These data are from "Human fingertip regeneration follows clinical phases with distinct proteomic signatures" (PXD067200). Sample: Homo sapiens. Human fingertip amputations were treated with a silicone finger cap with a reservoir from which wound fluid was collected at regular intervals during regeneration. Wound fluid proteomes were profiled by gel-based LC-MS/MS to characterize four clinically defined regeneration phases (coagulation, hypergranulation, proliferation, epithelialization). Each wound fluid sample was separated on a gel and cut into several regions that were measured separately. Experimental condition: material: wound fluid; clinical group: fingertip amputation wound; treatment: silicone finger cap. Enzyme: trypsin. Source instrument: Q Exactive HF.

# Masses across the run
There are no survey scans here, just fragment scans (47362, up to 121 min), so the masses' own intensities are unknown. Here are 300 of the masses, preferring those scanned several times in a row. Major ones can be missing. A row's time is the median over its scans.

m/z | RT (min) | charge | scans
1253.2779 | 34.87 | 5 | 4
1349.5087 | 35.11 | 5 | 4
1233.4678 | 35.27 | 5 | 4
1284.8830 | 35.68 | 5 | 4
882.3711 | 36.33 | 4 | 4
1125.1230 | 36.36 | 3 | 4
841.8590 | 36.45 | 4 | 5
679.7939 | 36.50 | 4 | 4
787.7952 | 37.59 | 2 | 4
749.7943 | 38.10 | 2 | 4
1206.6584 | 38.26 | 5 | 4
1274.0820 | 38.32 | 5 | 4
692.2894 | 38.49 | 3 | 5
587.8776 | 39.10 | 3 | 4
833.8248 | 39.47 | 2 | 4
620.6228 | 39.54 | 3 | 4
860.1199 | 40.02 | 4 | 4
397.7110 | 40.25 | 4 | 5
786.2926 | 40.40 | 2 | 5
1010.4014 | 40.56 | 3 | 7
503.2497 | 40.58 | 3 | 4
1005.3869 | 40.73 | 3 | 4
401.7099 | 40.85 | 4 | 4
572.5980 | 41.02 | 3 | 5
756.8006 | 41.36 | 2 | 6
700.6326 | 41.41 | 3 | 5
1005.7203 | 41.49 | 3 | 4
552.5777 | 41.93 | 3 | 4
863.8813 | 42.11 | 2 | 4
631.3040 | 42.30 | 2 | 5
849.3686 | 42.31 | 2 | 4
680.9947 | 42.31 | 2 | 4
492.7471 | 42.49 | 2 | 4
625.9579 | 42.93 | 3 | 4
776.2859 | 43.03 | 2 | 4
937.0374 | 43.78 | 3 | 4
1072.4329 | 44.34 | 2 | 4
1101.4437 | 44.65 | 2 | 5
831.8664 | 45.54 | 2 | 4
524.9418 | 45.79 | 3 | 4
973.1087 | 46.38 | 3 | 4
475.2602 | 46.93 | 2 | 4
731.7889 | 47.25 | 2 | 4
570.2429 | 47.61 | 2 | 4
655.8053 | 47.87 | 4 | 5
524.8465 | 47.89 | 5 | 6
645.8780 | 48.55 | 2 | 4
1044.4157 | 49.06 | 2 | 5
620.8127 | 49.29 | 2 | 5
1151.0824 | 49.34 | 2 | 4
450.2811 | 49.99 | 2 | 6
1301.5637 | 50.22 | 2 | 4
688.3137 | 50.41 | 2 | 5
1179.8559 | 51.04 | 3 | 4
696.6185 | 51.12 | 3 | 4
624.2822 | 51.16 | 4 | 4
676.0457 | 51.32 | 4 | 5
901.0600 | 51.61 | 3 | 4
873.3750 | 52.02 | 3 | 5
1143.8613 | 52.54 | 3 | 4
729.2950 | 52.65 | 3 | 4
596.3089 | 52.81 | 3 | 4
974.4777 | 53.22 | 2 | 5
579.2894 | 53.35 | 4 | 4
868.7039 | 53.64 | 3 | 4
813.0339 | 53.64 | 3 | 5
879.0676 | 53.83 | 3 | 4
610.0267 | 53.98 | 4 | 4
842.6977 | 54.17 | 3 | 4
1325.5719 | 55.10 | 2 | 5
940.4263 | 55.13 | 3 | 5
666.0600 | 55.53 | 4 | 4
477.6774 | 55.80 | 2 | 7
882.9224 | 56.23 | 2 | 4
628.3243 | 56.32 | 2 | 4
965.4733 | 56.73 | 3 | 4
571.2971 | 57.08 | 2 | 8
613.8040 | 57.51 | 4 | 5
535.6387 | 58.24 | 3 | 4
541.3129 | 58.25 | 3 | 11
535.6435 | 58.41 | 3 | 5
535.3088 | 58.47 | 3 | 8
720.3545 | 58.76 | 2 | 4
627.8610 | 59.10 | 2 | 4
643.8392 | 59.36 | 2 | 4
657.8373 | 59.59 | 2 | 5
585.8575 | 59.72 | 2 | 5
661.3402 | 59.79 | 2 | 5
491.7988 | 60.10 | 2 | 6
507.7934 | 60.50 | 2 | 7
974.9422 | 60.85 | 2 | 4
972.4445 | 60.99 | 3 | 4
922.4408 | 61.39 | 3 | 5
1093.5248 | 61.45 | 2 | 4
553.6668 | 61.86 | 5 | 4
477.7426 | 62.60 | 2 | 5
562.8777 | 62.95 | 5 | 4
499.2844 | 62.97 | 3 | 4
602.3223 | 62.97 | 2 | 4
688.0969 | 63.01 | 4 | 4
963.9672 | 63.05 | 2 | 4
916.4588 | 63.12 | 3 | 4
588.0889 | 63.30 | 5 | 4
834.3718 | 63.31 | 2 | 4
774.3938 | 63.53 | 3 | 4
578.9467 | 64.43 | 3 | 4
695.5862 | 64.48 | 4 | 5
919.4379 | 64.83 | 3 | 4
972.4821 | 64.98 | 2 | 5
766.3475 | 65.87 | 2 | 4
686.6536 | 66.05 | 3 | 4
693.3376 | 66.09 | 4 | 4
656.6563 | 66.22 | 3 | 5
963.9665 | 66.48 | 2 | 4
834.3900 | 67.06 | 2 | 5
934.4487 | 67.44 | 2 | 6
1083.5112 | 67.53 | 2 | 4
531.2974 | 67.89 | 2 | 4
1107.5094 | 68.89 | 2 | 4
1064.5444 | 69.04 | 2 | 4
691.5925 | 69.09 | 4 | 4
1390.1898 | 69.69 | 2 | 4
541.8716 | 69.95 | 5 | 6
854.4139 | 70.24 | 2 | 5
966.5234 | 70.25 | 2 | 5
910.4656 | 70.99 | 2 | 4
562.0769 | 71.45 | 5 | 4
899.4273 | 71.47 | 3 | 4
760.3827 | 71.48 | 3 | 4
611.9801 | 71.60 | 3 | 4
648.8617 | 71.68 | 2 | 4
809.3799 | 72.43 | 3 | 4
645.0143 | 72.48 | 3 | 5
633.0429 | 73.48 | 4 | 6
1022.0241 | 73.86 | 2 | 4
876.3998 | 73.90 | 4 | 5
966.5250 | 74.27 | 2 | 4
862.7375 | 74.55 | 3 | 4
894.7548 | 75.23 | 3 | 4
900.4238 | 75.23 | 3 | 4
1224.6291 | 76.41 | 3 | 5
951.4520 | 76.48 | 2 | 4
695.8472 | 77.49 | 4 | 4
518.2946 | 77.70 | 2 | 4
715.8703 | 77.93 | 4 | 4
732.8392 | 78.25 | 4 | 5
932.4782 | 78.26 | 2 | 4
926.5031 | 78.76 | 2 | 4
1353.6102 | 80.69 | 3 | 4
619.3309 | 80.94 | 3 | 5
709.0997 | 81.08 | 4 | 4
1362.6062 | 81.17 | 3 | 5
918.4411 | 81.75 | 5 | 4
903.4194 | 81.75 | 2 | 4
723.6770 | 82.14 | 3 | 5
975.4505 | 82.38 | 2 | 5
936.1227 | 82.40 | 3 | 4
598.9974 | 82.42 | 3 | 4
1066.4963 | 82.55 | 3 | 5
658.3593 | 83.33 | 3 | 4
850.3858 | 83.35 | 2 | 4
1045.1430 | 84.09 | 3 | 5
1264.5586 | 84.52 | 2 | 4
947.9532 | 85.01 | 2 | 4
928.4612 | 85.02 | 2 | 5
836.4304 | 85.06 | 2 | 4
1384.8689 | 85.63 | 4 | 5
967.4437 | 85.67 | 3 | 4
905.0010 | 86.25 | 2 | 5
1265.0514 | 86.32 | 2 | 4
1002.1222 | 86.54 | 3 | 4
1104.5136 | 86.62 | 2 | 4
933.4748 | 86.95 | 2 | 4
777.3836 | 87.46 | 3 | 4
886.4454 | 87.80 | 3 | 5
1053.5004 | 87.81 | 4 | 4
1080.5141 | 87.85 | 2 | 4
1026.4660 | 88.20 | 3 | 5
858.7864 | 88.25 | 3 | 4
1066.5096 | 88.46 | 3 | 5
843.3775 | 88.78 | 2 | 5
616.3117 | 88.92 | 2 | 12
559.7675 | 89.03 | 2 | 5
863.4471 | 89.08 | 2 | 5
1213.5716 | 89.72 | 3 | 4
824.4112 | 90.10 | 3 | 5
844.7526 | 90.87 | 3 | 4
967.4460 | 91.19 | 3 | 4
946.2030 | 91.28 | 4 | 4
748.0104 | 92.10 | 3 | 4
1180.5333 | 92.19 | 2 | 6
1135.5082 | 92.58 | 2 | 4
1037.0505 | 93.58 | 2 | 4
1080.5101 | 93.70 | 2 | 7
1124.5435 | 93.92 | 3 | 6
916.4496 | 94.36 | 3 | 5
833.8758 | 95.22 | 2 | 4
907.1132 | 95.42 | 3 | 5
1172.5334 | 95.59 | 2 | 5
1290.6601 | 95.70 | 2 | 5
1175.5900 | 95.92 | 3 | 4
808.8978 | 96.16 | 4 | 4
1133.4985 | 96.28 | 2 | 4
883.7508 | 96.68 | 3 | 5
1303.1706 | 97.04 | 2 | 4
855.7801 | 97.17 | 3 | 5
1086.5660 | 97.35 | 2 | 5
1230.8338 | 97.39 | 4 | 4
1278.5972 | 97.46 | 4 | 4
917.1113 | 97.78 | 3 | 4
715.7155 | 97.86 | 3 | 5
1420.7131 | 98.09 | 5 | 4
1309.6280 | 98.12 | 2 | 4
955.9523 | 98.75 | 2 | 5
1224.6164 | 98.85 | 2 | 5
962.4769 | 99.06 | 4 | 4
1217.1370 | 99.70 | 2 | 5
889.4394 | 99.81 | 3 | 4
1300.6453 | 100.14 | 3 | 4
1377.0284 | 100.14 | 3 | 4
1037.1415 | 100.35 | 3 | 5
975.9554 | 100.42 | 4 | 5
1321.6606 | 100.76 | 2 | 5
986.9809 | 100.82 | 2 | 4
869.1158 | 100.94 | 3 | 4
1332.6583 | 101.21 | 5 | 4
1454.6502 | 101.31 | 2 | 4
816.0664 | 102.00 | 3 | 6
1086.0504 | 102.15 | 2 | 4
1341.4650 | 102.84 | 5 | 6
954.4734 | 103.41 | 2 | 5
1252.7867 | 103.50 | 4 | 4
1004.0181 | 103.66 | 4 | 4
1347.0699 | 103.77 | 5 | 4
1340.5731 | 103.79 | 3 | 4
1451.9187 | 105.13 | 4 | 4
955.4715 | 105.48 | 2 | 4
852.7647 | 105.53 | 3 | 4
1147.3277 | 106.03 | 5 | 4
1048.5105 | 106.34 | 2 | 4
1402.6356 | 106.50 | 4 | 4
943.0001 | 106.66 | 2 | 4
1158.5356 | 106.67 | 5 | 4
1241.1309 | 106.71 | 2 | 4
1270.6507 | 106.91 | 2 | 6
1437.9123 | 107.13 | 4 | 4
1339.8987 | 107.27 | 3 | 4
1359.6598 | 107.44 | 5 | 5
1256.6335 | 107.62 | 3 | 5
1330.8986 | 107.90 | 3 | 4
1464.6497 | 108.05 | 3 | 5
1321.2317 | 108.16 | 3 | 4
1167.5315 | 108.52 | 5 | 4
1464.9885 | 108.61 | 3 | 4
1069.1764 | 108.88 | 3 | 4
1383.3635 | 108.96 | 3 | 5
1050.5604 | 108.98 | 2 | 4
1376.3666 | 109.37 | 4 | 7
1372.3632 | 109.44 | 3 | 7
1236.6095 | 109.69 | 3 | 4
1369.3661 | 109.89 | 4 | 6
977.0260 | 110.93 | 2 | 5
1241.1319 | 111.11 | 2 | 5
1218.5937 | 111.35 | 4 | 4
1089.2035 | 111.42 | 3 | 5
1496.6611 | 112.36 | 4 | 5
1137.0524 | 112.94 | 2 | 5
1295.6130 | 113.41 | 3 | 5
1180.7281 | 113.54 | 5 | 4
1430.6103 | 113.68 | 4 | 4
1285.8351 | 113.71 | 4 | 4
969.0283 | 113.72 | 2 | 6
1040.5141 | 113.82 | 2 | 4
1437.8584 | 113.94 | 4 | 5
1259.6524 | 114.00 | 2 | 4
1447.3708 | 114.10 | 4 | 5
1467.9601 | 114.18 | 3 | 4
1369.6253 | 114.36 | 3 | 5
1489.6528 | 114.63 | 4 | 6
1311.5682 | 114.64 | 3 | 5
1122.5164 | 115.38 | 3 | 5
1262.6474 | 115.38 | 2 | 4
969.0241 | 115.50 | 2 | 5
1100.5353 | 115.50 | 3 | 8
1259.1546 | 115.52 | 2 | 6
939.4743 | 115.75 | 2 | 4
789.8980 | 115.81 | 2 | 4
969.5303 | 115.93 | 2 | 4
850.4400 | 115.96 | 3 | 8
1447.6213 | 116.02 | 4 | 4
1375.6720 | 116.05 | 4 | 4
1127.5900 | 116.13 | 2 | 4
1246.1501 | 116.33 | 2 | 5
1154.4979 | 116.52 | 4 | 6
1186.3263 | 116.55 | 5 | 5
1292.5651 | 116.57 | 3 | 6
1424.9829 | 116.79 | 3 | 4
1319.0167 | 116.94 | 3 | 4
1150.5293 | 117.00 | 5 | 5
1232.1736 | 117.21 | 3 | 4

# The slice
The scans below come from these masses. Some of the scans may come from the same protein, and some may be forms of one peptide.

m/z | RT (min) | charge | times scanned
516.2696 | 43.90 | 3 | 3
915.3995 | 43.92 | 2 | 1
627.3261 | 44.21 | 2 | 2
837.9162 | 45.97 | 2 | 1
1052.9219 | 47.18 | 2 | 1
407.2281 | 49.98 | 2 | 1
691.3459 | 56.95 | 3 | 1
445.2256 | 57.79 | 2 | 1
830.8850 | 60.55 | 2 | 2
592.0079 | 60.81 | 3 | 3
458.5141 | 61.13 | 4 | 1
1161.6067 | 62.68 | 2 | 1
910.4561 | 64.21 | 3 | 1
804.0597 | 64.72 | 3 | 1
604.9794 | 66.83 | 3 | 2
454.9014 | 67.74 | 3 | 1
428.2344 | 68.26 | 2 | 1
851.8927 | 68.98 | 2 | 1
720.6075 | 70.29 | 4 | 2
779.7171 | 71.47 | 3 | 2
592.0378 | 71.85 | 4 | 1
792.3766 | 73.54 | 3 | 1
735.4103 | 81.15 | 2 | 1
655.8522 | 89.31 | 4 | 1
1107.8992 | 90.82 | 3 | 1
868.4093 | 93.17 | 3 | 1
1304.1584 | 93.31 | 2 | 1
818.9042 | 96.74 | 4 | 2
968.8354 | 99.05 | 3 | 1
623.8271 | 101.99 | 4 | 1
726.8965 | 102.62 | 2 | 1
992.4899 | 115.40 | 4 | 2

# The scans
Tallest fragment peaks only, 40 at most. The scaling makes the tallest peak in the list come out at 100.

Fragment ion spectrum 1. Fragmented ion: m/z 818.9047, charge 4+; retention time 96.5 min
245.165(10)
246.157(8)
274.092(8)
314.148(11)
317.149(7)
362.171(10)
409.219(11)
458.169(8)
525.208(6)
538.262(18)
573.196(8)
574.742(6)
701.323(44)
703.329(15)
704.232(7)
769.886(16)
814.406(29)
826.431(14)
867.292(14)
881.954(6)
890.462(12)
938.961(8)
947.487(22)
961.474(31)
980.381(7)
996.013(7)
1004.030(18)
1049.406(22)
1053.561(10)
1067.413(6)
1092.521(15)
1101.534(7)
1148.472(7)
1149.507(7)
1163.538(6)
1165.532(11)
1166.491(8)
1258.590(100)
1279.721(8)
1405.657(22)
Peak labels:
y14++: 769.886
y17++: 947.487
y18++: 1004.030
b18-H2O++: 1092.521
b18++: 1101.534
b21++: 1258.590
Proposed peptide: DSLSEEDWM[Oxidation]RIILEALRQAENEPQSAPK as its M+1 isotope 0.45; or DSLSEEDW[Oxidation]MRIILEALRQAENEPQSAPK as its M+1 isotope 0.10; or another sequence or form 0.45
Localization is not certain.
Source protein: Secretogranin-2 (SCG2, P13521), if the peptide is right

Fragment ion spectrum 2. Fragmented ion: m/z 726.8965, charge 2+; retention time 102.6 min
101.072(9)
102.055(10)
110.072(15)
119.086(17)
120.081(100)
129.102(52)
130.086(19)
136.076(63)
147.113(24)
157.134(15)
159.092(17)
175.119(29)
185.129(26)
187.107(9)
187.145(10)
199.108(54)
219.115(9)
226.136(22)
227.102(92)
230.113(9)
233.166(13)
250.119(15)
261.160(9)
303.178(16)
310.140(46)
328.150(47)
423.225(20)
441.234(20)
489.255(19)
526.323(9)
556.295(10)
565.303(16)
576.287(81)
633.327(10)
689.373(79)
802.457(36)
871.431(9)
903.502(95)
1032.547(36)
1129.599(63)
Peak labels:
imm. Q: 101.072
imm. E: 102.055
imm. W: 159.092
y1+: 175.119
internal PE-CO: 199.108
internal PE: 227.102
y2+: 303.178
internal PET-H2O: 310.140
internal PET: 328.150
internal IPET: 441.234
y3+: 489.255
y9-H2O++: 556.295
y9++: 565.303
y4+: 576.287
b6-H2O+: 633.327
y5+: 689.373
y6+: 802.457
y7+: 903.502
y8+: 1032.547
y9+: 1129.599
Proposed peptide: [Gln->pyro-Glu]-QVIPETLLSWQR 0.99
Source protein: Phospholipase B-like 1 (PLBD1, Q6P4A8)

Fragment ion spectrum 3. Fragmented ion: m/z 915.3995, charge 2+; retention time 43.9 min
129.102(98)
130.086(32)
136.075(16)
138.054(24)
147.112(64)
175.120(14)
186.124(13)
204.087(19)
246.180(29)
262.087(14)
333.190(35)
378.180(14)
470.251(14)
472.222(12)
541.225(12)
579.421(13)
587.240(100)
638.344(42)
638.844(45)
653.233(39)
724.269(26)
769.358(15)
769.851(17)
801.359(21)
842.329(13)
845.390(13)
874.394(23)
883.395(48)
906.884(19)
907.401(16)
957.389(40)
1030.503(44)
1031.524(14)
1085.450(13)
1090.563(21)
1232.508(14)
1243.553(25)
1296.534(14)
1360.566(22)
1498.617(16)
Peak labels:
y1-H2O+: 129.102
y1-NH3+: 130.086
y1+: 147.112
y2+: 333.190
y3+: 470.251
b4+: 472.222
b5+: 587.240
y13-CH4SO++: 769.358
y13++: 801.359
b14++: 842.329
precursor-CH4SO++: 883.395
precursor-NH3++: 906.884
b9+: 957.389
b10+: 1085.450
y10+: 1243.553
Proposed peptide: [Acetyl]-ADSRDPASDQM[Oxidation]QHWK 0.99
Source protein: Catalase (CAT, P04040)

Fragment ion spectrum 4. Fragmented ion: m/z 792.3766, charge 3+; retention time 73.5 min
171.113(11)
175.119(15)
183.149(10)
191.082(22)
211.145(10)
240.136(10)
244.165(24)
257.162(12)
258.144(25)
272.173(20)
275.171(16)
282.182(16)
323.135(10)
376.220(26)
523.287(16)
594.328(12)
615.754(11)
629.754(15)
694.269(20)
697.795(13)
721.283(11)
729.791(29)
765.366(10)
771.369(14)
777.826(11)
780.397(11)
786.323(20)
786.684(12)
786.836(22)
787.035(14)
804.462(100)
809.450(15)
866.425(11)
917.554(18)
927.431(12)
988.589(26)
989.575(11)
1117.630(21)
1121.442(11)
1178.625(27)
Peak labels:
internal LP-CO: 183.149
internal LP: 211.145
y2-H2O+: 257.162
y2-NH3+: 258.144
y2+: 275.171
internal ALP: 282.182
b3+: 323.135
y3+: 376.220
y4+: 523.287
y5+: 594.328
b11++: 629.754
b12++: 694.269
b13-NH3++: 721.283
b13++: 729.791
b14-NH3++: 777.826
b14++: 786.323
y7+: 804.462
y8+: 917.554
y9+: 988.589
y10+: 1117.630
b10+: 1121.442
Proposed peptide: KGDTFSC[Carbamidomethyl]M[Oxidation]VGHEALPLAFTQK and a sodium ion in place of a proton (+21.982 Da), position not fixed by the fragments 0.90
Source protein: Immunoglobulin heavy constant alpha 1 (IGHA1, P01876)

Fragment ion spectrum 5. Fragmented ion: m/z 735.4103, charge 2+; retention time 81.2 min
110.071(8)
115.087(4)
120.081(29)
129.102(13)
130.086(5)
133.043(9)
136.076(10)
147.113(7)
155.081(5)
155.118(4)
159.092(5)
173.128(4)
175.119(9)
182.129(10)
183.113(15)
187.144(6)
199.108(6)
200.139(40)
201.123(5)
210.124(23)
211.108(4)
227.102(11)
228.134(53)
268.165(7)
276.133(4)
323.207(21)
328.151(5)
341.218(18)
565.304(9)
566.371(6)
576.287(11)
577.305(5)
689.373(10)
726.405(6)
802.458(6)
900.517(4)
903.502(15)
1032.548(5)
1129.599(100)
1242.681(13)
Against scan 2, this peptide measures about 17.03 Da heavier. The peaks in common include that scan's y1+, y4+, y5+, y6+, y7+, y8+, y9+ and y9++.
Peak labels:
imm. W: 159.092
internal LS-CO: 173.128
y1+: 175.119
internal LS-H2O: 183.113
internal PE-CO: 199.108
a2+: 200.139
internal LS: 201.123
b2-H2O+: 210.124
b2-NH3+: 211.108
internal PE: 227.102
b2+: 228.134
b3-H2O+: 323.207
internal PET: 328.151
b3+: 341.218
y9++: 565.304
y4+: 576.287
y5+: 689.373
precursor-H2O++: 726.405
y6+: 802.458
y7+: 903.502
y8+: 1032.548
y9+: 1129.599
y10+: 1242.681
Proposed peptide: QVIPETLLSWQR 0.99
Source protein: Phospholipase B-like 1 (PLBD1, Q6P4A8)

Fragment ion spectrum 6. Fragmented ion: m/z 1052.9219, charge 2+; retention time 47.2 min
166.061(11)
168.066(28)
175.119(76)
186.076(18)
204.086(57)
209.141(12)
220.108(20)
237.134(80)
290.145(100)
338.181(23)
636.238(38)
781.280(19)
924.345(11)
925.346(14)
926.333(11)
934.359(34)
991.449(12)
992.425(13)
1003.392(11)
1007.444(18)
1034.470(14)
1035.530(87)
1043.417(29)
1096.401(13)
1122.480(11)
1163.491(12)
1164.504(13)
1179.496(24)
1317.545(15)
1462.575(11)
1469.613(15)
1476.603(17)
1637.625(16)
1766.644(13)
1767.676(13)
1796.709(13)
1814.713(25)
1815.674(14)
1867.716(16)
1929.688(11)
Peak labels:
y1+: 175.119
a2+: 209.141
b2+: 237.134
y2+: 290.145
y5+: 636.238
b7-H2O+: 924.345
y8+: 991.449
y16++: 1003.392
b9-H2O+: 1096.401
y10+: 1163.491
y10+ isotope: 1164.504
b12+: 1469.613
Proposed peptide: VHKEC[Trioxidation]C[Carbamidomethyl]HGDLLEC[Carbamidomethyl]ADDR 0.35; or another sequence or form 0.65
Source protein: Albumin (ALB, P02769, Bos taurus), a common contaminant, if the peptide is right

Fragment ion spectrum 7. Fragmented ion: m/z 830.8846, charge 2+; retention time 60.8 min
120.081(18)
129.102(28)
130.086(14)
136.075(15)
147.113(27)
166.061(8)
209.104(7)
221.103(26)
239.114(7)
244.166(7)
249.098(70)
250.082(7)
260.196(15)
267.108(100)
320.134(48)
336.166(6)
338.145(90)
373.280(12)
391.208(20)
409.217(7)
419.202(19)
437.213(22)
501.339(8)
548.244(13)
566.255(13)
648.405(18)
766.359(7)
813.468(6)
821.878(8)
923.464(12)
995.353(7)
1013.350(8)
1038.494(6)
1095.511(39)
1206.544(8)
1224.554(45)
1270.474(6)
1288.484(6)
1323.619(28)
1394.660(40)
Peak labels:
imm. F: 120.081
y1-H2O+: 129.102
y1-NH3+: 130.086
y1+: 147.113
internal HA: 209.104
a2+: 239.114
b2-H2O+: 249.098
y2+: 260.196
b2+: 267.108
b3-H2O+: 320.134
b3+: 338.145
y3+: 373.280
a4+: 409.217
b4-H2O+: 419.202
b4+: 437.213
y4+: 501.339
b5-H2O+: 548.244
b5+: 566.255
y5+: 648.405
y13++: 766.359
precursor-H2O++: 821.878
y7+: 923.464
b9-H2O+: 995.353
y8+: 1038.494
y9+: 1095.511
y10-H2O+: 1206.544
y10+: 1224.554
b11-H2O+: 1270.474
b11+: 1288.484
y11+: 1323.619
y12+: 1394.660
Proposed peptide: EHAVEGDC[Carbamidomethyl]DFQLLK 0.99
Source protein: Alpha-2-HS-glycoprotein (AHSG, P02765)

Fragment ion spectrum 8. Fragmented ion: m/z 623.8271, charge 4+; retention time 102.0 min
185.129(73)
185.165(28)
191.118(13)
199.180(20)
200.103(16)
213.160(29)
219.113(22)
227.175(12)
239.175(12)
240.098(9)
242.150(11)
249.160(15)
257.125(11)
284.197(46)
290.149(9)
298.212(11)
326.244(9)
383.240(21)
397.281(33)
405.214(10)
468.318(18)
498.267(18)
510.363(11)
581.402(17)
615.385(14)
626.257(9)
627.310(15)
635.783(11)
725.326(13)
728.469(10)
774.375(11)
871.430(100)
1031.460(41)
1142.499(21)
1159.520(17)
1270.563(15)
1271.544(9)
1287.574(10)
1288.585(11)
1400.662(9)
Peak labels:
internal LIA: 298.212
internal LVL: 326.244
y3+: 383.240
internal VLIA: 397.281
internal QYL: 405.214
internal PFDEH: 626.257
y5+: 627.310
y10-NH3++: 635.783
internal PFDEHV: 725.326
y6+: 774.375
y7+: 871.430
y8+: 1031.460
y9-NH3+: 1142.499
y9+: 1159.520
y10+: 1287.574
y10+ isotope: 1288.585
y11+: 1400.662
Proposed peptide: GLVLIAFSQYLQQC[Carbamidomethyl]PFDEHVK 0.90
Source protein: Albumin (ALB, P02769, Bos taurus), a common contaminant

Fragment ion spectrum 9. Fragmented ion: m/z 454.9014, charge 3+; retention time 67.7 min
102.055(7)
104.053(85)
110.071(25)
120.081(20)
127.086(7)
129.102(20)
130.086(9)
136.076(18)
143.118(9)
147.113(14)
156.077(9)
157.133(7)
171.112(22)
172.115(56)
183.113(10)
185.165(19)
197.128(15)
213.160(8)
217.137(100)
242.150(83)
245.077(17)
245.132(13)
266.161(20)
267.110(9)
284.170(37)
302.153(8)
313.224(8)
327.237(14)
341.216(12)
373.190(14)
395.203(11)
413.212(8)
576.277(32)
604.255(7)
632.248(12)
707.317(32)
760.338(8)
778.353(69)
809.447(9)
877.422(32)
Peak labels:
imm. E: 102.055
imm. M: 104.053
imm. H: 110.071
y1-H2O+: 129.102
y1-NH3+: 130.086
imm. Y: 136.076
internal LG-CO: 143.118
y1+: 147.113
internal LG: 171.112
internal LV-CO: 185.165
internal LV: 213.160
a2+: 217.137
internal LGA: 242.150
b2+: 245.132
y2-H2O+: 266.161
internal EH: 267.110
y2+: 284.170
b3+: 302.153
internal GALV: 341.216
b4+: 373.190
y3-H2O+: 395.203
y3+: 413.212
y4+: 576.277
y5+: 707.317
y6-H2O+: 760.338
y6+: 778.353
y7+: 877.422
Proposed peptide: MLGALVAMYEHK 0.99
Source protein: Glucose-6-phosphate isomerase (GPI, P06744)

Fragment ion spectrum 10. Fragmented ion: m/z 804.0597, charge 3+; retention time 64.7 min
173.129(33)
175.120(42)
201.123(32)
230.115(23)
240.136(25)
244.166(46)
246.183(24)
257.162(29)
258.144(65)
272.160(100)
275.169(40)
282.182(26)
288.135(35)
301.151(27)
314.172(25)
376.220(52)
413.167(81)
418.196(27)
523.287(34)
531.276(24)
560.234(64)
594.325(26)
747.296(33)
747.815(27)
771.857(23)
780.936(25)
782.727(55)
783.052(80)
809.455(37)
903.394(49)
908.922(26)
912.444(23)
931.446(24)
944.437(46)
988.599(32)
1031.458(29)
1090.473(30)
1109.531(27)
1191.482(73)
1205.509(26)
Peak labels:
y2-H2O+: 257.162
y2-NH3+: 258.144
y2+: 275.169
internal ALP: 282.182
b3+: 301.151
internal EAL: 314.172
y3+: 376.220
y4+: 523.287
y5+: 594.325
precursor-CH4SO+++: 782.727
b16++: 908.922
y16++: 931.446
b17++: 944.437
Proposed peptide: KGDTFSC[Carbamidomethyl]M[Oxidation]VGH[Carbamidomethyl]EALPLAFTQK 0.20; or KGDTFSC[Carbamidomethyl]M[Oxidation]VGHE[Carbamidomethyl]ALPLAFTQK 0.15; or another sequence or form 0.65
Localization is not certain.
Source protein: Immunoglobulin heavy constant alpha 1 (IGHA1, P01876), if the peptide is right

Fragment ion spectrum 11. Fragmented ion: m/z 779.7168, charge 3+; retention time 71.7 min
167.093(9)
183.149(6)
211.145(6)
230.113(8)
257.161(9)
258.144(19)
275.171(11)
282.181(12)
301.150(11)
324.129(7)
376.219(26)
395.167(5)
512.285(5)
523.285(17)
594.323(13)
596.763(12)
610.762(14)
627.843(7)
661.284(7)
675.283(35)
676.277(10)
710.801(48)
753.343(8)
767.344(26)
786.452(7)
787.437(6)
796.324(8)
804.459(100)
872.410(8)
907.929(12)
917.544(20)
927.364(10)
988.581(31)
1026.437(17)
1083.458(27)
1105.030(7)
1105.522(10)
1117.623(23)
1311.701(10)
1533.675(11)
Relative to scan 4, this peptide measures about 37.98 Da lighter. The peaks in common include scan 4's y2+, y3+, y4+, y5+, y7+, y8+, y9+ and y10+. Moved by the same mass, divided by the ion's charge: scan 4's b10+ to 1083.458, b11++ to 610.762, b12++ to 675.283, b13++ to 710.801, b14++ to 767.344.
Peak labels:
internal LP-CO: 183.149
internal LP: 211.145
internal TQ: 230.113
y2-H2O+: 257.161
y2-NH3+: 258.144
y2+: 275.171
internal ALP: 282.181
b3+: 301.150
internal GHE: 324.129
y3+: 376.219
internal GHEA: 395.167
y4+: 523.285
y5+: 594.323
b11++: 610.762
y11++: 627.843
b12++: 675.283
b13++: 710.801
b14++: 767.344
y7-H2O+: 786.452
y7-NH3+: 787.437
b7+: 796.324
y7+: 804.459
b16++: 872.410
b17++: 907.929
y8+: 917.544
b8+: 927.364
y9+: 988.581
b9+: 1026.437
b10+: 1083.458
y20++: 1105.030
y20++ isotope: 1105.522
y10+: 1117.623
y12+: 1311.701
b14+: 1533.675
Proposed peptide: KGDTFSC[Carbamidomethyl]MVGHEALPLAFTQK 0.99
Source protein: Immunoglobulin heavy constant alpha 1 (IGHA1, P01876)

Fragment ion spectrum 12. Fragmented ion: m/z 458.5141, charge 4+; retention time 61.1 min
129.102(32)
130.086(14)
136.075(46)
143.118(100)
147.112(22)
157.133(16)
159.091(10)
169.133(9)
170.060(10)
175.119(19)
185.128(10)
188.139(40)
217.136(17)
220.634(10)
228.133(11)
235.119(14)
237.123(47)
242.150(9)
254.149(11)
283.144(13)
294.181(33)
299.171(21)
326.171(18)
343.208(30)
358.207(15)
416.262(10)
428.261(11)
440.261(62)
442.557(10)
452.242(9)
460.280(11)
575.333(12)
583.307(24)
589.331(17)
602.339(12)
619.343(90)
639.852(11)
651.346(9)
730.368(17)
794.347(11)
Peak labels:
a2+: 129.102
imm. Y: 136.075
y1+: 175.119
y4++: 220.634
b3+: 228.133
y3+: 343.208
y4+: 440.261
b8++: 452.242
b10++: 583.307
b11++: 639.852
Proposed peptide: GVALH[Carbamidomethyl]RPDVYLLPPAR 0.20; or GVALHRPD[Carbamidomethyl]VYLLPPAR 0.15; or [Carbamidomethyl]-GVALHRPDVYLLPPAR 0.05; or another sequence or form 0.60
Localization is not certain.
Source protein: Immunoglobulin heavy constant mu (IGHM, P01871) (or a close relative), if the peptide is right

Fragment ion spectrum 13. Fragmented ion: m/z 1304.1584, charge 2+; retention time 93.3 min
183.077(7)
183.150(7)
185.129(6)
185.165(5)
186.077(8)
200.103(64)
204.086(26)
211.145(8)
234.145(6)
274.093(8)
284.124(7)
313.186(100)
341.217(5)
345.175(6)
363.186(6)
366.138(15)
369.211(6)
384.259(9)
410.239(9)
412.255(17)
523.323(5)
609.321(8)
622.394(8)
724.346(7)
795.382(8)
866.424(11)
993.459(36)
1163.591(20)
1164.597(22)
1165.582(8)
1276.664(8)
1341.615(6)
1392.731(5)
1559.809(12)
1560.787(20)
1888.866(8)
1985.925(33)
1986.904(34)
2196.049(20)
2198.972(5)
Peak labels:
b2-NH3+: 183.077
internal PL-CO: 183.150
b2+: 200.103
internal PL: 211.145
b3+: 313.186
internal QLV: 341.217
a4+: 384.259
b4+: 412.255
b6+: 622.394
y18++: 993.459
y12+: 1341.615
y17+: 1888.866
y18+: 1985.925
y20+: 2196.049
Proposed peptide: AQLVPLPPSTYVEFTVS[Formyl]GTDC[Carbamidomethyl]VAK 0.15; or AQLVPLPPSTYVEFTVSGT[Formyl]DC[Carbamidomethyl]VAK 0.10; or AQLVPLPPSTYVEFT[Formyl]VSGTDC[Carbamidomethyl]VAK 0.10; or another sequence or form 0.65
Localization is not certain.
Source protein: Alpha-2-HS-glycoprotein (AHSG, P02765), if the peptide is right

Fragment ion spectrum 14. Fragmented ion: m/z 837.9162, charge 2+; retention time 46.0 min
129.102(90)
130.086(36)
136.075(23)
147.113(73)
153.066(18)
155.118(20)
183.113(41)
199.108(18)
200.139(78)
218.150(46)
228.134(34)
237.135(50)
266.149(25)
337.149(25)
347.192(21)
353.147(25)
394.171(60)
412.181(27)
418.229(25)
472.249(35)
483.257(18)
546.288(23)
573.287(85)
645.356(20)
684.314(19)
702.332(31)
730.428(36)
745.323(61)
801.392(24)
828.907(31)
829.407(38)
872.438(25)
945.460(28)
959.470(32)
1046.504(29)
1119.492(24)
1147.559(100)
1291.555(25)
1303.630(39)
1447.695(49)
Peak labels:
y1-H2O+: 129.102
y1-NH3+: 130.086
y1+: 147.113
a2+: 200.139
y2+: 218.150
b2+: 228.134
y3+: 347.192
b5-NH3+: 412.181
y4+: 418.229
y5+: 546.288
y6+: 645.356
precursor-H2O++: 828.907
precursor-NH3++: 829.407
y8+: 945.460
y9+: 1046.504
y10+: 1147.559
y14+: 1447.695
Proposed peptide: QVGSGVTTD[Carbamidomethyl]QVQAEAK 0.75; or another sequence or form 0.25
Source protein: Immunoglobulin heavy constant mu (IGHM, P01871) (or a close relative), if the peptide is right

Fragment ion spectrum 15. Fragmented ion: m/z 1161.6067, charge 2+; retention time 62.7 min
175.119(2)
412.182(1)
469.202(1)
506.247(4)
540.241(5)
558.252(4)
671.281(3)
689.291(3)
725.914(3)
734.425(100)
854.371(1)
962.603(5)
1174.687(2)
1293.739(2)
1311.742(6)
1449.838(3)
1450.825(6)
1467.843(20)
Peak labels: -
Proposed peptide: no peptide assigned

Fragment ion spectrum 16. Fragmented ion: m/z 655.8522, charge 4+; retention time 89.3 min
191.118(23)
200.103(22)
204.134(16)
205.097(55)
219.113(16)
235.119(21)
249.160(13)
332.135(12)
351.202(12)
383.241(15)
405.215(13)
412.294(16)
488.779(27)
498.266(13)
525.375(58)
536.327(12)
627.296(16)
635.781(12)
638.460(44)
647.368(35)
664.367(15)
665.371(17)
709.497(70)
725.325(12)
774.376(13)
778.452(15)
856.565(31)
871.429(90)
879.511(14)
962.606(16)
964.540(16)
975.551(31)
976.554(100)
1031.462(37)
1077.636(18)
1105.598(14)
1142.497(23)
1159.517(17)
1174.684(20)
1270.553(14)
Compared with scan 8, this peptide measures about 128.10 Da heavier. The peaks in common include that scan's y3+, y6+, y7+, y8+ and y9+.
Peak labels:
y3+: 383.241
internal QYL: 405.215
y10-NH3++: 635.781
internal PFDEHV: 725.325
y6+: 774.376
y7+: 871.429
y8+: 1031.462
y9-NH3+: 1142.497
y9+: 1159.517
y10-NH3+: 1270.553
Proposed peptide: KGLVLIAFSQYLQQC[Carbamidomethyl]PFDEHVK 0.60; or another sequence or form 0.40
Source protein: Albumin (ALB, P02769, Bos taurus), a common contaminant, if the peptide is right

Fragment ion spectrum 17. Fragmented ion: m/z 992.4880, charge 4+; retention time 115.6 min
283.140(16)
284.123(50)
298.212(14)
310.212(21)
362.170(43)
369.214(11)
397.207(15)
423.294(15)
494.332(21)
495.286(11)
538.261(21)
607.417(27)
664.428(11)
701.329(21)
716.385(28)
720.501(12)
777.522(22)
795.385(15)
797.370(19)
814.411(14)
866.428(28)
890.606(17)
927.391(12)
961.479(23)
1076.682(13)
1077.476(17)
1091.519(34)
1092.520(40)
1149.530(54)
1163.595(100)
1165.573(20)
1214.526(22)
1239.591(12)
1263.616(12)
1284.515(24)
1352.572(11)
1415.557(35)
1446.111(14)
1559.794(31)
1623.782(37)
Peak labels:
b3+: 283.140
b5+: 495.286
y5+: 716.385
y17++: 1077.476
y8+: 1091.519
y8+ isotope: 1092.520
y19++: 1214.526
b22-NH3++: 1263.616
y21++: 1352.572
Proposed peptide: NAPVLLALLGIWYINC[Carbamidomethyl]FGC[Carbamidomethyl]ETHAM[Oxidation]LPYDQYLHR as its M+2 isotope 0.45; or NAPVLLALLGIWYIN[Deamidated]C[Carbamidomethyl]FGC[Carbamidomethyl]ETHAM[Oxidation]LPYDQYLHR as its M+1 isotope 0.05; or N[Deamidated]APVLLALLGIWYINC[Carbamidomethyl]FGC[Carbamidomethyl]ETHAM[Oxidation]LPYDQYLHR as its M+1 isotope 0.05; or another sequence or form 0.45
A deamidated peptide is hard to tell from a heavier isotope of the unmodified one.
Source protein: Glucose-6-phosphate isomerase (GPI, P06744), if the peptide is right

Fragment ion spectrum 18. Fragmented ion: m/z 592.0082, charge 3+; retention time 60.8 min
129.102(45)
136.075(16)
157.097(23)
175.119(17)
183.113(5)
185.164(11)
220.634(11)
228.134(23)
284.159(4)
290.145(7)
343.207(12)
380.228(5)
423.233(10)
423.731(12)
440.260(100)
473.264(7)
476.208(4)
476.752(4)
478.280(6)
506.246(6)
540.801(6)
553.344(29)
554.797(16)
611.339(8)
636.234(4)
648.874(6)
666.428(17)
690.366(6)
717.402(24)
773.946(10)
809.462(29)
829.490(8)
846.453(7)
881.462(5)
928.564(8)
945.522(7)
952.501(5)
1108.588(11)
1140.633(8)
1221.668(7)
Peak labels:
a2+: 129.102
imm. Y: 136.075
b2+: 157.097
y1+: 175.119
y4++: 220.634
b3+: 228.134
y3+: 343.207
y4-NH3+: 423.233
b8++: 423.731
y4+: 440.260
b9++: 473.264
b5+: 478.280
internal HRPD: 506.246
y5+: 553.344
b10++: 554.797
b11++: 611.339
y11++: 648.874
y6+: 666.428
y12++: 717.402
y13++: 773.946
y14++: 809.462
y7+: 829.490
b8+: 846.453
y8+: 928.564
b9+: 945.522
b10+: 1108.588
y10+: 1140.633
b11+: 1221.668
Proposed peptide: GVALHRPDVYLLPPAR 0.99
Source protein: Immunoglobulin heavy constant mu (IGHM, P01871) (or a close relative)

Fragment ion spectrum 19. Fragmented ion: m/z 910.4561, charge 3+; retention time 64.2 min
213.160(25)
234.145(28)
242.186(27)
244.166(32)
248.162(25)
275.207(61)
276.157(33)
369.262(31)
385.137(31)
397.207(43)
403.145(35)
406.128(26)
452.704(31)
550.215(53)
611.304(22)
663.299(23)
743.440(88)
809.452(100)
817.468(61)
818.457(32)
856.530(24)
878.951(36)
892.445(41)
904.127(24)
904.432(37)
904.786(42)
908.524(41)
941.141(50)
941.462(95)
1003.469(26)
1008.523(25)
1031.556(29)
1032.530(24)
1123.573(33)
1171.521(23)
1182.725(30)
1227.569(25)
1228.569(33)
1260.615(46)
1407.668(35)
Peak labels:
y2+: 234.145
y3+: 397.207
b7++: 452.704
y5+: 611.304
precursor-H2O+++: 904.127
y9+: 1031.556
Proposed peptide: DRFNHFSLTLNTNHGHILVDYSK as its M+1 isotope 0.15; or DRFNHFSLTLNTN[Deamidated]HGHILVDYSK 0.15; or DRFNHFSLTLN[Deamidated]TNHGHILVDYSK 0.15; or another sequence or form 0.55
Source protein: Glucose-6-phosphate isomerase (GPI, P06744), if the peptide is right

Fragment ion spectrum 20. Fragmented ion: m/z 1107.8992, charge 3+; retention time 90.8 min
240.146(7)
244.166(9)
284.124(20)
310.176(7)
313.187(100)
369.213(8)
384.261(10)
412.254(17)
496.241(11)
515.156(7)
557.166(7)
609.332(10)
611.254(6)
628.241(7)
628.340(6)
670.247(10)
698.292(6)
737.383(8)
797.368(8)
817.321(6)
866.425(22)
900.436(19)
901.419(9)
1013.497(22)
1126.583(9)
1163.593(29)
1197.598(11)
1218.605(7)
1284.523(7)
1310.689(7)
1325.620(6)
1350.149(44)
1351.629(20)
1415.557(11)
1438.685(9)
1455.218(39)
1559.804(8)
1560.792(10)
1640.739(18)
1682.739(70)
Peak labels: -
Proposed peptide: not identified

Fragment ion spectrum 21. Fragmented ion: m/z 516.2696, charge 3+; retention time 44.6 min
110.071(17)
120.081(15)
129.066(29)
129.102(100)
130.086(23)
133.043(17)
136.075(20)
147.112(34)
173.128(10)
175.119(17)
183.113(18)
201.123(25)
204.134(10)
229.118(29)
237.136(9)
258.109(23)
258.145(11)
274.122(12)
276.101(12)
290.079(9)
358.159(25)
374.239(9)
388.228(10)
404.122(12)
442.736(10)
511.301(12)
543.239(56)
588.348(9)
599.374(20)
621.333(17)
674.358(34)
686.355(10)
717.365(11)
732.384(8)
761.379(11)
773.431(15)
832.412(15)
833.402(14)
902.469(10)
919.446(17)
Peak labels: -
Proposed peptide: unassigned

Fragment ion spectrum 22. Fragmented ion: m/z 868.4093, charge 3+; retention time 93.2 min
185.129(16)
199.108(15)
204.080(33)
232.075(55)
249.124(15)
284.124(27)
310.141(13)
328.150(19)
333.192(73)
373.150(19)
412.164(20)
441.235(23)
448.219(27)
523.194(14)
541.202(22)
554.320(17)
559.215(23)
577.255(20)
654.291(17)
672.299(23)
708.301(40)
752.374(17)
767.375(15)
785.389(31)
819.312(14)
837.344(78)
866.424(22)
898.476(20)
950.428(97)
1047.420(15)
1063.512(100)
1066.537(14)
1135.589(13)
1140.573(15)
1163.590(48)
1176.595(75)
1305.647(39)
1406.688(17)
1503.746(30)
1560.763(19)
Peak labels: -
Proposed peptide: unidentified

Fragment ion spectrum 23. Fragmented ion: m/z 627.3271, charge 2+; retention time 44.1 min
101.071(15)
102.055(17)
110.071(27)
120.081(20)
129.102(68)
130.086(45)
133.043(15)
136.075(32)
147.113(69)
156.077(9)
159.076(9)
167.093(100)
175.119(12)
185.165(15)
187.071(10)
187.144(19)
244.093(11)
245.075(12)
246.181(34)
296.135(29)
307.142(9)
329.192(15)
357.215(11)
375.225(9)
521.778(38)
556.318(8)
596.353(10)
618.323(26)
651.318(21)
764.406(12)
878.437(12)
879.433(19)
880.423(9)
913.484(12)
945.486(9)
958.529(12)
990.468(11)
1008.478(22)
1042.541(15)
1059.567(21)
Peak labels:
imm. Q: 101.071
imm. E: 102.055
imm. H: 110.071
y1-H2O+: 129.102
y1-NH3+: 130.086
y1+: 147.113
a1+: 167.093
internal DE: 245.075
y2+: 246.181
b2+: 296.135
y3-H2O+: 357.215
y3+: 375.225
y9-NH3++: 521.778
precursor-H2O++: 618.323
b5+: 651.318
b6+: 764.406
b7+: 879.433
y8+: 958.529
b8-H2O+: 990.468
b8+: 1008.478
y9-NH3+: 1042.541
y9+: 1059.567
Proposed peptide: H[Carbamidomethyl]TLNQIDEVK 0.70; or [Carbamidomethyl]-HTLNQIDEVK 0.20
Localization is not certain.
Source protein: Alpha-2-HS-glycoprotein (AHSG, P02765)

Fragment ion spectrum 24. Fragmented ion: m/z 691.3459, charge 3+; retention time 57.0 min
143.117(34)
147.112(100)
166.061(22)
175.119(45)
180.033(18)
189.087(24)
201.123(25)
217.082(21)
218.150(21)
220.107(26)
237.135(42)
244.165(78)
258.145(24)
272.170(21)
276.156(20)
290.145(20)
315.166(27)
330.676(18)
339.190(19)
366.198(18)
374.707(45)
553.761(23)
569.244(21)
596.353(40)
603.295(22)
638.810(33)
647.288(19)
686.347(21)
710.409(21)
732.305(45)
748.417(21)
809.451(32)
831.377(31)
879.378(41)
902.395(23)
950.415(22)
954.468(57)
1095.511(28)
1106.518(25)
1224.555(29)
Peak labels: -
Proposed peptide: unknown

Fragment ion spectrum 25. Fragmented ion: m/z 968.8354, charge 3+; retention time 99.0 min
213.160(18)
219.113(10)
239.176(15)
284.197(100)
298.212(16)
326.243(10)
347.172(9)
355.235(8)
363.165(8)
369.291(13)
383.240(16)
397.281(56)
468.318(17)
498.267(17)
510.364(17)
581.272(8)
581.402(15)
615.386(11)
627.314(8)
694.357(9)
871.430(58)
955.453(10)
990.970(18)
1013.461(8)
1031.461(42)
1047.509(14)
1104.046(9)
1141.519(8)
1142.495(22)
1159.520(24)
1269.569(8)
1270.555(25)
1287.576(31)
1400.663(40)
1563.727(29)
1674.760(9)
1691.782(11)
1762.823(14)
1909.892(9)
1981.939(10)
Relative to scan 8, this peptide measures about 412.21 Da heavier. Recurring here: scan 8's y3+, y5+, y7+, y8+, y9+, y10+ and y11+.
Peak labels:
internal LV: 213.160
internal AF: 219.113
internal LIA: 298.212
internal LVL: 326.243
internal FSQ: 363.165
y3+: 383.240
internal VLIA: 397.281
y5+: 627.314
y7+: 871.430
y8+: 1031.461
y9-H2O+: 1141.519
y9-NH3+: 1142.495
y9+: 1159.520
y10-H2O+: 1269.569
y10-NH3+: 1270.555
y10+: 1287.576
y11+: 1400.663
y12+: 1563.727
y13-NH3+: 1674.760
y13+: 1691.782
Proposed peptide: HFKGLVLIAFSQYLQQC[Carbamidomethyl]PFDEHVK 0.90
Source protein: Albumin (ALB, P02769, Bos taurus), a common contaminant

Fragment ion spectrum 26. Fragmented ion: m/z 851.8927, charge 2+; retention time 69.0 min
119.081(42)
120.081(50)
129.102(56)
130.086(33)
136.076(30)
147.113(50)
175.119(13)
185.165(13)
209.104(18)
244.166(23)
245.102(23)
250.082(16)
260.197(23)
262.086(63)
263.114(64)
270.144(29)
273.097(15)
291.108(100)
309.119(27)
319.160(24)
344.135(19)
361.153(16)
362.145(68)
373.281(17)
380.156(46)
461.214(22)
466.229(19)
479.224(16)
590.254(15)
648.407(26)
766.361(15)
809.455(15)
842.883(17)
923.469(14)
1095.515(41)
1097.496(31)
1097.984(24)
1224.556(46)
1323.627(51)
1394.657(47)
Compared with scan 7, the neutral mass is about 42.02 Da heavier. The peaks in common include that scan's y3+, y5+, y7+, y9+, y10+, y11+, y12+ and y13++. Moved by the same mass: that scan's b2+ to 309.119, b3+ to 380.156, b4+ to 479.224.
Peak labels:
imm. F: 120.081
y1-H2O+: 129.102
y1-NH3+: 130.086
y1+: 147.113
internal HA: 209.104
y2+: 260.197
b2-H2O+: 291.108
b2+: 309.119
b3-H2O+: 362.145
y3+: 373.281
b3+: 380.156
b4-H2O+: 461.214
b4+: 479.224
b5-H2O+: 590.254
y5+: 648.407
y13++: 766.361
precursor-H2O++: 842.883
y7+: 923.469
y9+: 1095.515
y10+: 1224.556
y11+: 1323.627
y12+: 1394.657
Proposed peptide: [Acetyl]-EHAVEGDC[Carbamidomethyl]DFQLLK 0.90
Source protein: Alpha-2-HS-glycoprotein (AHSG, P02765)

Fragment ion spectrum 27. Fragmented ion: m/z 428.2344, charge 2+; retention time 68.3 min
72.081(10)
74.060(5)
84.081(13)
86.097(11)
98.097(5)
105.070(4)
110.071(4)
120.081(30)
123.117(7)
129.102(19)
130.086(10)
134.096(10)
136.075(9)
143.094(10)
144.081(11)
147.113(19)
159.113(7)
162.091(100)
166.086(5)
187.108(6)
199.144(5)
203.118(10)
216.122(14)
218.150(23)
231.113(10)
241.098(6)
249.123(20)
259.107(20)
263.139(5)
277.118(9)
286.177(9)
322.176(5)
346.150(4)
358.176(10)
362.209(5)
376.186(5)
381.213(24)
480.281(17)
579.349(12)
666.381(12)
Peak labels:
imm. V: 72.081
imm. K-NH3: 84.081
imm. F: 120.081
y1-H2O+: 129.102
y1-NH3+: 130.086
imm. Y: 136.075
y1+: 147.113
internal SV-CO: 159.113
a1+: 162.091
internal SV: 187.108
internal VV: 199.144
y2+: 218.150
a2+: 249.123
b2-H2O+: 259.107
internal VY: 263.139
b2+: 277.118
internal SVV: 286.177
b3-H2O+: 358.176
internal VVY: 362.209
b3+: 376.186
y3+: 381.213
y4+: 480.281
y5+: 579.349
y6+: 666.381
Proposed peptide: [Acetyl]-FSVVYAK 0.85; or another sequence or form 0.15
Source protein: Alpha-2-HS-glycoprotein (AHSG, P02765)

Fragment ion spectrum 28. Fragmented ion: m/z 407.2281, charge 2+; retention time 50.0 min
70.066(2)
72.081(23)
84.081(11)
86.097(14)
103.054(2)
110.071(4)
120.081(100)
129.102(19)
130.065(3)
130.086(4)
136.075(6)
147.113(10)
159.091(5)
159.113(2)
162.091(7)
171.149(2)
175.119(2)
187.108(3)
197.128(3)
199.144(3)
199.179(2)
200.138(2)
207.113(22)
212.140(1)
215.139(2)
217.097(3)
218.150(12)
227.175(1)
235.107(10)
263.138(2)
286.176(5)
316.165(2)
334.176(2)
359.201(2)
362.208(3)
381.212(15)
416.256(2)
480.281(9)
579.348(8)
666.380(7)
Relative to scan 27, this peptide measures about 42.01 Da lighter. Recurring here: that scan's y1+, y2+, y3+, y4+, y5+ and y6+. Moved by the same mass: scan 27's b2+ to 235.107, b3+ to 334.176.
Peak labels:
imm. V: 72.081
imm. K-NH3: 84.081
imm. F: 120.081
y1-H2O+: 129.102
y1-NH3+: 130.086
imm. Y: 136.075
y1+: 147.113
internal SV-CO: 159.113
internal VV-CO: 171.149
internal SV: 187.108
internal VV: 199.144
y2-H2O+: 200.138
a2+: 207.113
b2-H2O+: 217.097
y2+: 218.150
b2+: 235.107
internal VY: 263.138
internal SVV: 286.176
b3-H2O+: 316.165
b3+: 334.176
internal VVY: 362.208
y3+: 381.212
y4+: 480.281
y5+: 579.348
y6+: 666.380
Proposed peptide: FSVVYAK 0.99
Source protein: Alpha-2-HS-glycoprotein (AHSG, P02765)

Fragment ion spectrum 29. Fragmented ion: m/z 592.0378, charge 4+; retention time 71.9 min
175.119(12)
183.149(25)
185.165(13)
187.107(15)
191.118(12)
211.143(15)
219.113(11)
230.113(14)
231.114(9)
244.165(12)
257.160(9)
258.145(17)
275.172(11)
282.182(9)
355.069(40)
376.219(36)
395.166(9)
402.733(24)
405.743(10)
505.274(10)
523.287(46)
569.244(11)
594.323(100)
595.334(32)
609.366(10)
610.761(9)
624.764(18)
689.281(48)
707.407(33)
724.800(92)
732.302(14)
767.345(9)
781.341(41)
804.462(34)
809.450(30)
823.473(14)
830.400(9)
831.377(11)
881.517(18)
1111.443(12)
Peak labels:
internal LP-CO: 183.149
internal AF-CO: 191.118
internal LP: 211.143
internal AF: 219.113
internal TQ: 230.113
internal MV: 231.114
y2-H2O+: 257.160
y2-NH3+: 258.145
y2+: 275.172
internal ALP: 282.182
y3+: 376.219
internal GHEA: 395.166
y7++: 402.733
y4-H2O+: 505.274
y4+: 523.287
y5+: 594.323
b11++: 624.764
b12++: 689.281
y6+: 707.407
b13++: 724.800
b14++: 781.341
y7+: 804.462
b10+: 1111.443
Proposed peptide: KGDTFS[Formyl]C[Carbamidomethyl]MVGHEALPLAFTQK 0.40; or KGDT[Formyl]FSC[Carbamidomethyl]MVGHEALPLAFTQK 0.25; or [Formyl]-KGDTFSC[Carbamidomethyl]MVGHEALPLAFTQK 0.15; or another sequence or form 0.20
Localization is not certain.
Source protein: Immunoglobulin heavy constant alpha 1 (IGHA1, P01876)

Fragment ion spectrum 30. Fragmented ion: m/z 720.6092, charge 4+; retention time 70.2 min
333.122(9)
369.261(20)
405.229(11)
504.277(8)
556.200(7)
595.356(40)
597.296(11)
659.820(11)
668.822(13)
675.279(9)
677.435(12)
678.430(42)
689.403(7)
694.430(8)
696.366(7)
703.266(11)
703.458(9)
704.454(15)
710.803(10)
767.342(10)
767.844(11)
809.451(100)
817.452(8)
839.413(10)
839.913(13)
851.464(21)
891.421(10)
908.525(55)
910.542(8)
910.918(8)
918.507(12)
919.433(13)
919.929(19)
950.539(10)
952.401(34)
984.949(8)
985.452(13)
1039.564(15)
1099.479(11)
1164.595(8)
Peak labels:
y4+: 504.277
b12++: 675.279
y5+: 689.403
b13++: 710.803
b14++: 767.342
b14++ isotope: 767.844
y6+: 817.452
y7+: 918.507
Proposed peptide: KGDTFSC[Carbamidomethyl]MVGHEALPLAFTQK[Carbamidomethyl]TIDR 0.35; or another sequence or form 0.65
Source protein: Immunoglobulin heavy constant alpha 1 (IGHA1, P01876), if the peptide is right

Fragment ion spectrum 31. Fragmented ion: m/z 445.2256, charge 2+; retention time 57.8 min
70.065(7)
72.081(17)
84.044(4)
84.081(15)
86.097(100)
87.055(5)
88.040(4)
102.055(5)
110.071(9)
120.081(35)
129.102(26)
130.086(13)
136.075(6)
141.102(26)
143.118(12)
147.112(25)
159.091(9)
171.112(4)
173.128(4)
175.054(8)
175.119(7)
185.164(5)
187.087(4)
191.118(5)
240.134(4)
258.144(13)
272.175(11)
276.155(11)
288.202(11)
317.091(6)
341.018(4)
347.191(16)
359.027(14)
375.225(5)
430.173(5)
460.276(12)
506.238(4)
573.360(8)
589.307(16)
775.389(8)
Peak labels:
imm. E-H2O: 84.044
imm. K-NH3: 84.081
imm. L/I: 86.097
imm. N: 87.055
imm. E: 102.055
y1-H2O+: 129.102
y1-NH3+: 130.086
y1+: 147.112
a1+: 175.054
y2-H2O+: 258.144
y2+: 276.155
b2+: 317.091
y3+: 347.191
b3+: 430.173
y4+: 460.276
y5+: 573.360
Proposed peptide: [Acetyl]-C[Carbamidomethyl]NLLAEK 0.90
Source protein: Alpha-2-HS-glycoprotein (AHSG, P02765)

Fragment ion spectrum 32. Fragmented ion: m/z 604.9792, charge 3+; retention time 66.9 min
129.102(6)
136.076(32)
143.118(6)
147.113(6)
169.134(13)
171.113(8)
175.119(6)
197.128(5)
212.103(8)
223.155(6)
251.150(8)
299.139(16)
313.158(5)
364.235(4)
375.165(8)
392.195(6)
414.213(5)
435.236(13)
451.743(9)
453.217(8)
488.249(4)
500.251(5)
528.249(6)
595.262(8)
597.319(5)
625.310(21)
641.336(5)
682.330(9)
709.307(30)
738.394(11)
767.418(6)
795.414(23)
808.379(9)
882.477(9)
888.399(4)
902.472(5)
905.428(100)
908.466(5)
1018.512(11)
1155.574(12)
Peak labels:
imm. Y: 136.076
a2+: 143.118
internal PV-CO: 169.134
b2+: 171.113
y1+: 175.119
internal PV: 197.128
internal PN: 212.103
internal LH-CO: 223.155
internal LH: 251.150
internal LHI: 364.235
internal PNY: 375.165
internal YLH: 414.213
y3+: 435.236
y7++: 453.217
internal PNYL: 488.249
b5-NH3+: 528.249
y4+: 595.262
internal PNYLH: 625.310
b6-NH3+: 641.336
y5+: 709.307
internal PNYLHI: 738.394
a7+: 767.418
b7+: 795.414
y6+: 808.379
y7-NH3+: 888.399
y7+: 905.428
y8+: 1018.512
y9+: 1155.574
Proposed peptide: LGPNYLHIPVNC[Carbamidomethyl]PYR 0.99
Source protein: Catalase (CAT, P04040)

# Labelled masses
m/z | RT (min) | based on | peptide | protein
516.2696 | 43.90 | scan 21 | unknown | -
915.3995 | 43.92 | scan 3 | [Acetyl]-ADSRDPASDQM[Oxidation]QHWK | CAT
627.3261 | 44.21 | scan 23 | H[Carbamidomethyl]TLNQIDEVK (site uncertain) | AHSG
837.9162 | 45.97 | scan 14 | QVGSGVTTD[Carbamidomethyl]QVQAEAK (uncertain) | IGHM (or a close relative), if the peptide is right
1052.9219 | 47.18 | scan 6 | VHKEC[Trioxidation]C[Carbamidomethyl]HGDLLEC[Carbamidomethyl]ADDR (only a guess) | ALB of Bos taurus, a contaminant, if the peptide is right
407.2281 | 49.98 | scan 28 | FSVVYAK | AHSG
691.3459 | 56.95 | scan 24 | unknown | -
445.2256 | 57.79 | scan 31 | [Acetyl]-C[Carbamidomethyl]NLLAEK | AHSG
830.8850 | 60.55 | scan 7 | EHAVEGDC[Carbamidomethyl]DFQLLK | AHSG
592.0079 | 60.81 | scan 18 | GVALHRPDVYLLPPAR | IGHM (or a close relative)
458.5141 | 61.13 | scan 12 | GVALH[Carbamidomethyl]RPDVYLLPPAR (only a guess) | IGHM (or a close relative), if the peptide is right
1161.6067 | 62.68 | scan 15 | unknown | -
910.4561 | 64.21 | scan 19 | DRFNHFSLTLNTNHGHILVDYSK as its M+1 isotope (only a guess) | GPI, if the peptide is right
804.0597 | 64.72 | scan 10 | KGDTFSC[Carbamidomethyl]M[Oxidation]VGH[Carbamidomethyl]EALPLAFTQK (only a guess) | IGHA1, if the peptide is right
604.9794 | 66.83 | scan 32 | LGPNYLHIPVNC[Carbamidomethyl]PYR | CAT
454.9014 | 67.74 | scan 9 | MLGALVAMYEHK | GPI
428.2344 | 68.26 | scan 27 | [Acetyl]-FSVVYAK | AHSG
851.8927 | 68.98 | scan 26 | [Acetyl]-EHAVEGDC[Carbamidomethyl]DFQLLK | AHSG
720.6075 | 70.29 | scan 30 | KGDTFSC[Carbamidomethyl]MVGHEALPLAFTQK[Carbamidomethyl]TIDR (only a guess) | IGHA1, if the peptide is right
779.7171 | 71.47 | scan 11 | KGDTFSC[Carbamidomethyl]MVGHEALPLAFTQK | IGHA1
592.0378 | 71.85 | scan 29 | KGDTFS[Formyl]C[Carbamidomethyl]MVGHEALPLAFTQK (site uncertain) | IGHA1
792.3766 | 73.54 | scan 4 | KGDTFSC[Carbamidomethyl]M[Oxidation]VGHEALPLAFTQK with a sodium ion in place of a proton (+21.982 Da); the site is not settled | IGHA1
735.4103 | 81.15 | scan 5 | QVIPETLLSWQR | PLBD1
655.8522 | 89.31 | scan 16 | KGLVLIAFSQYLQQC[Carbamidomethyl]PFDEHVK (uncertain) | ALB of Bos taurus, a contaminant, if the peptide is right
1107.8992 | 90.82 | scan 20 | unknown | -
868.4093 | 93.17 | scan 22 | unknown | -
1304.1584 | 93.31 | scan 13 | AQLVPLPPSTYVEFTVS[Formyl]GTDC[Carbamidomethyl]VAK (only a guess) | AHSG, if the peptide is right
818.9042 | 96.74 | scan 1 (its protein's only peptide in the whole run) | DSLSEEDWM[Oxidation]RIILEALRQAENEPQSAPK as its M+1 isotope (only a guess) | SCG2, if the peptide is right (rests on one peptide)
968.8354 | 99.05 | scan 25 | HFKGLVLIAFSQYLQQC[Carbamidomethyl]PFDEHVK | ALB of Bos taurus, a contaminant
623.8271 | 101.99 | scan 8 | GLVLIAFSQYLQQC[Carbamidomethyl]PFDEHVK | ALB of Bos taurus, a contaminant
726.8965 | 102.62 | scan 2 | [Gln->pyro-Glu]-QVIPETLLSWQR | PLBD1
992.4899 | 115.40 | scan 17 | NAPVLLALLGIWYINC[Carbamidomethyl]FGC[Carbamidomethyl]ETHAM[Oxidation]LPYDQYLHR as its M+2 isotope (only a guess) | GPI, if the peptide is right

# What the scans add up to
- Scans 3 and 32: 2 peptides of Catalase (CAT, P04040). These scans cover residues 2-16 and 366-380 of its 527 residues.
- Scans 7, 23, 26, 27, 28 and 31: 4 peptides of Alpha-2-HS-glycoprotein (AHSG, P02765). These scans cover residues 58-67, 107-120, 125-131 and 219-225 of its 367 residues. Scan 13 may belong here too.
- Scans 8 and 25: 2 peptides of Albumin (ALB, P02769, Bos taurus), a common contaminant. These scans cover residues 42-65 of its 607 residues. Scans 6 and 16 may belong here too.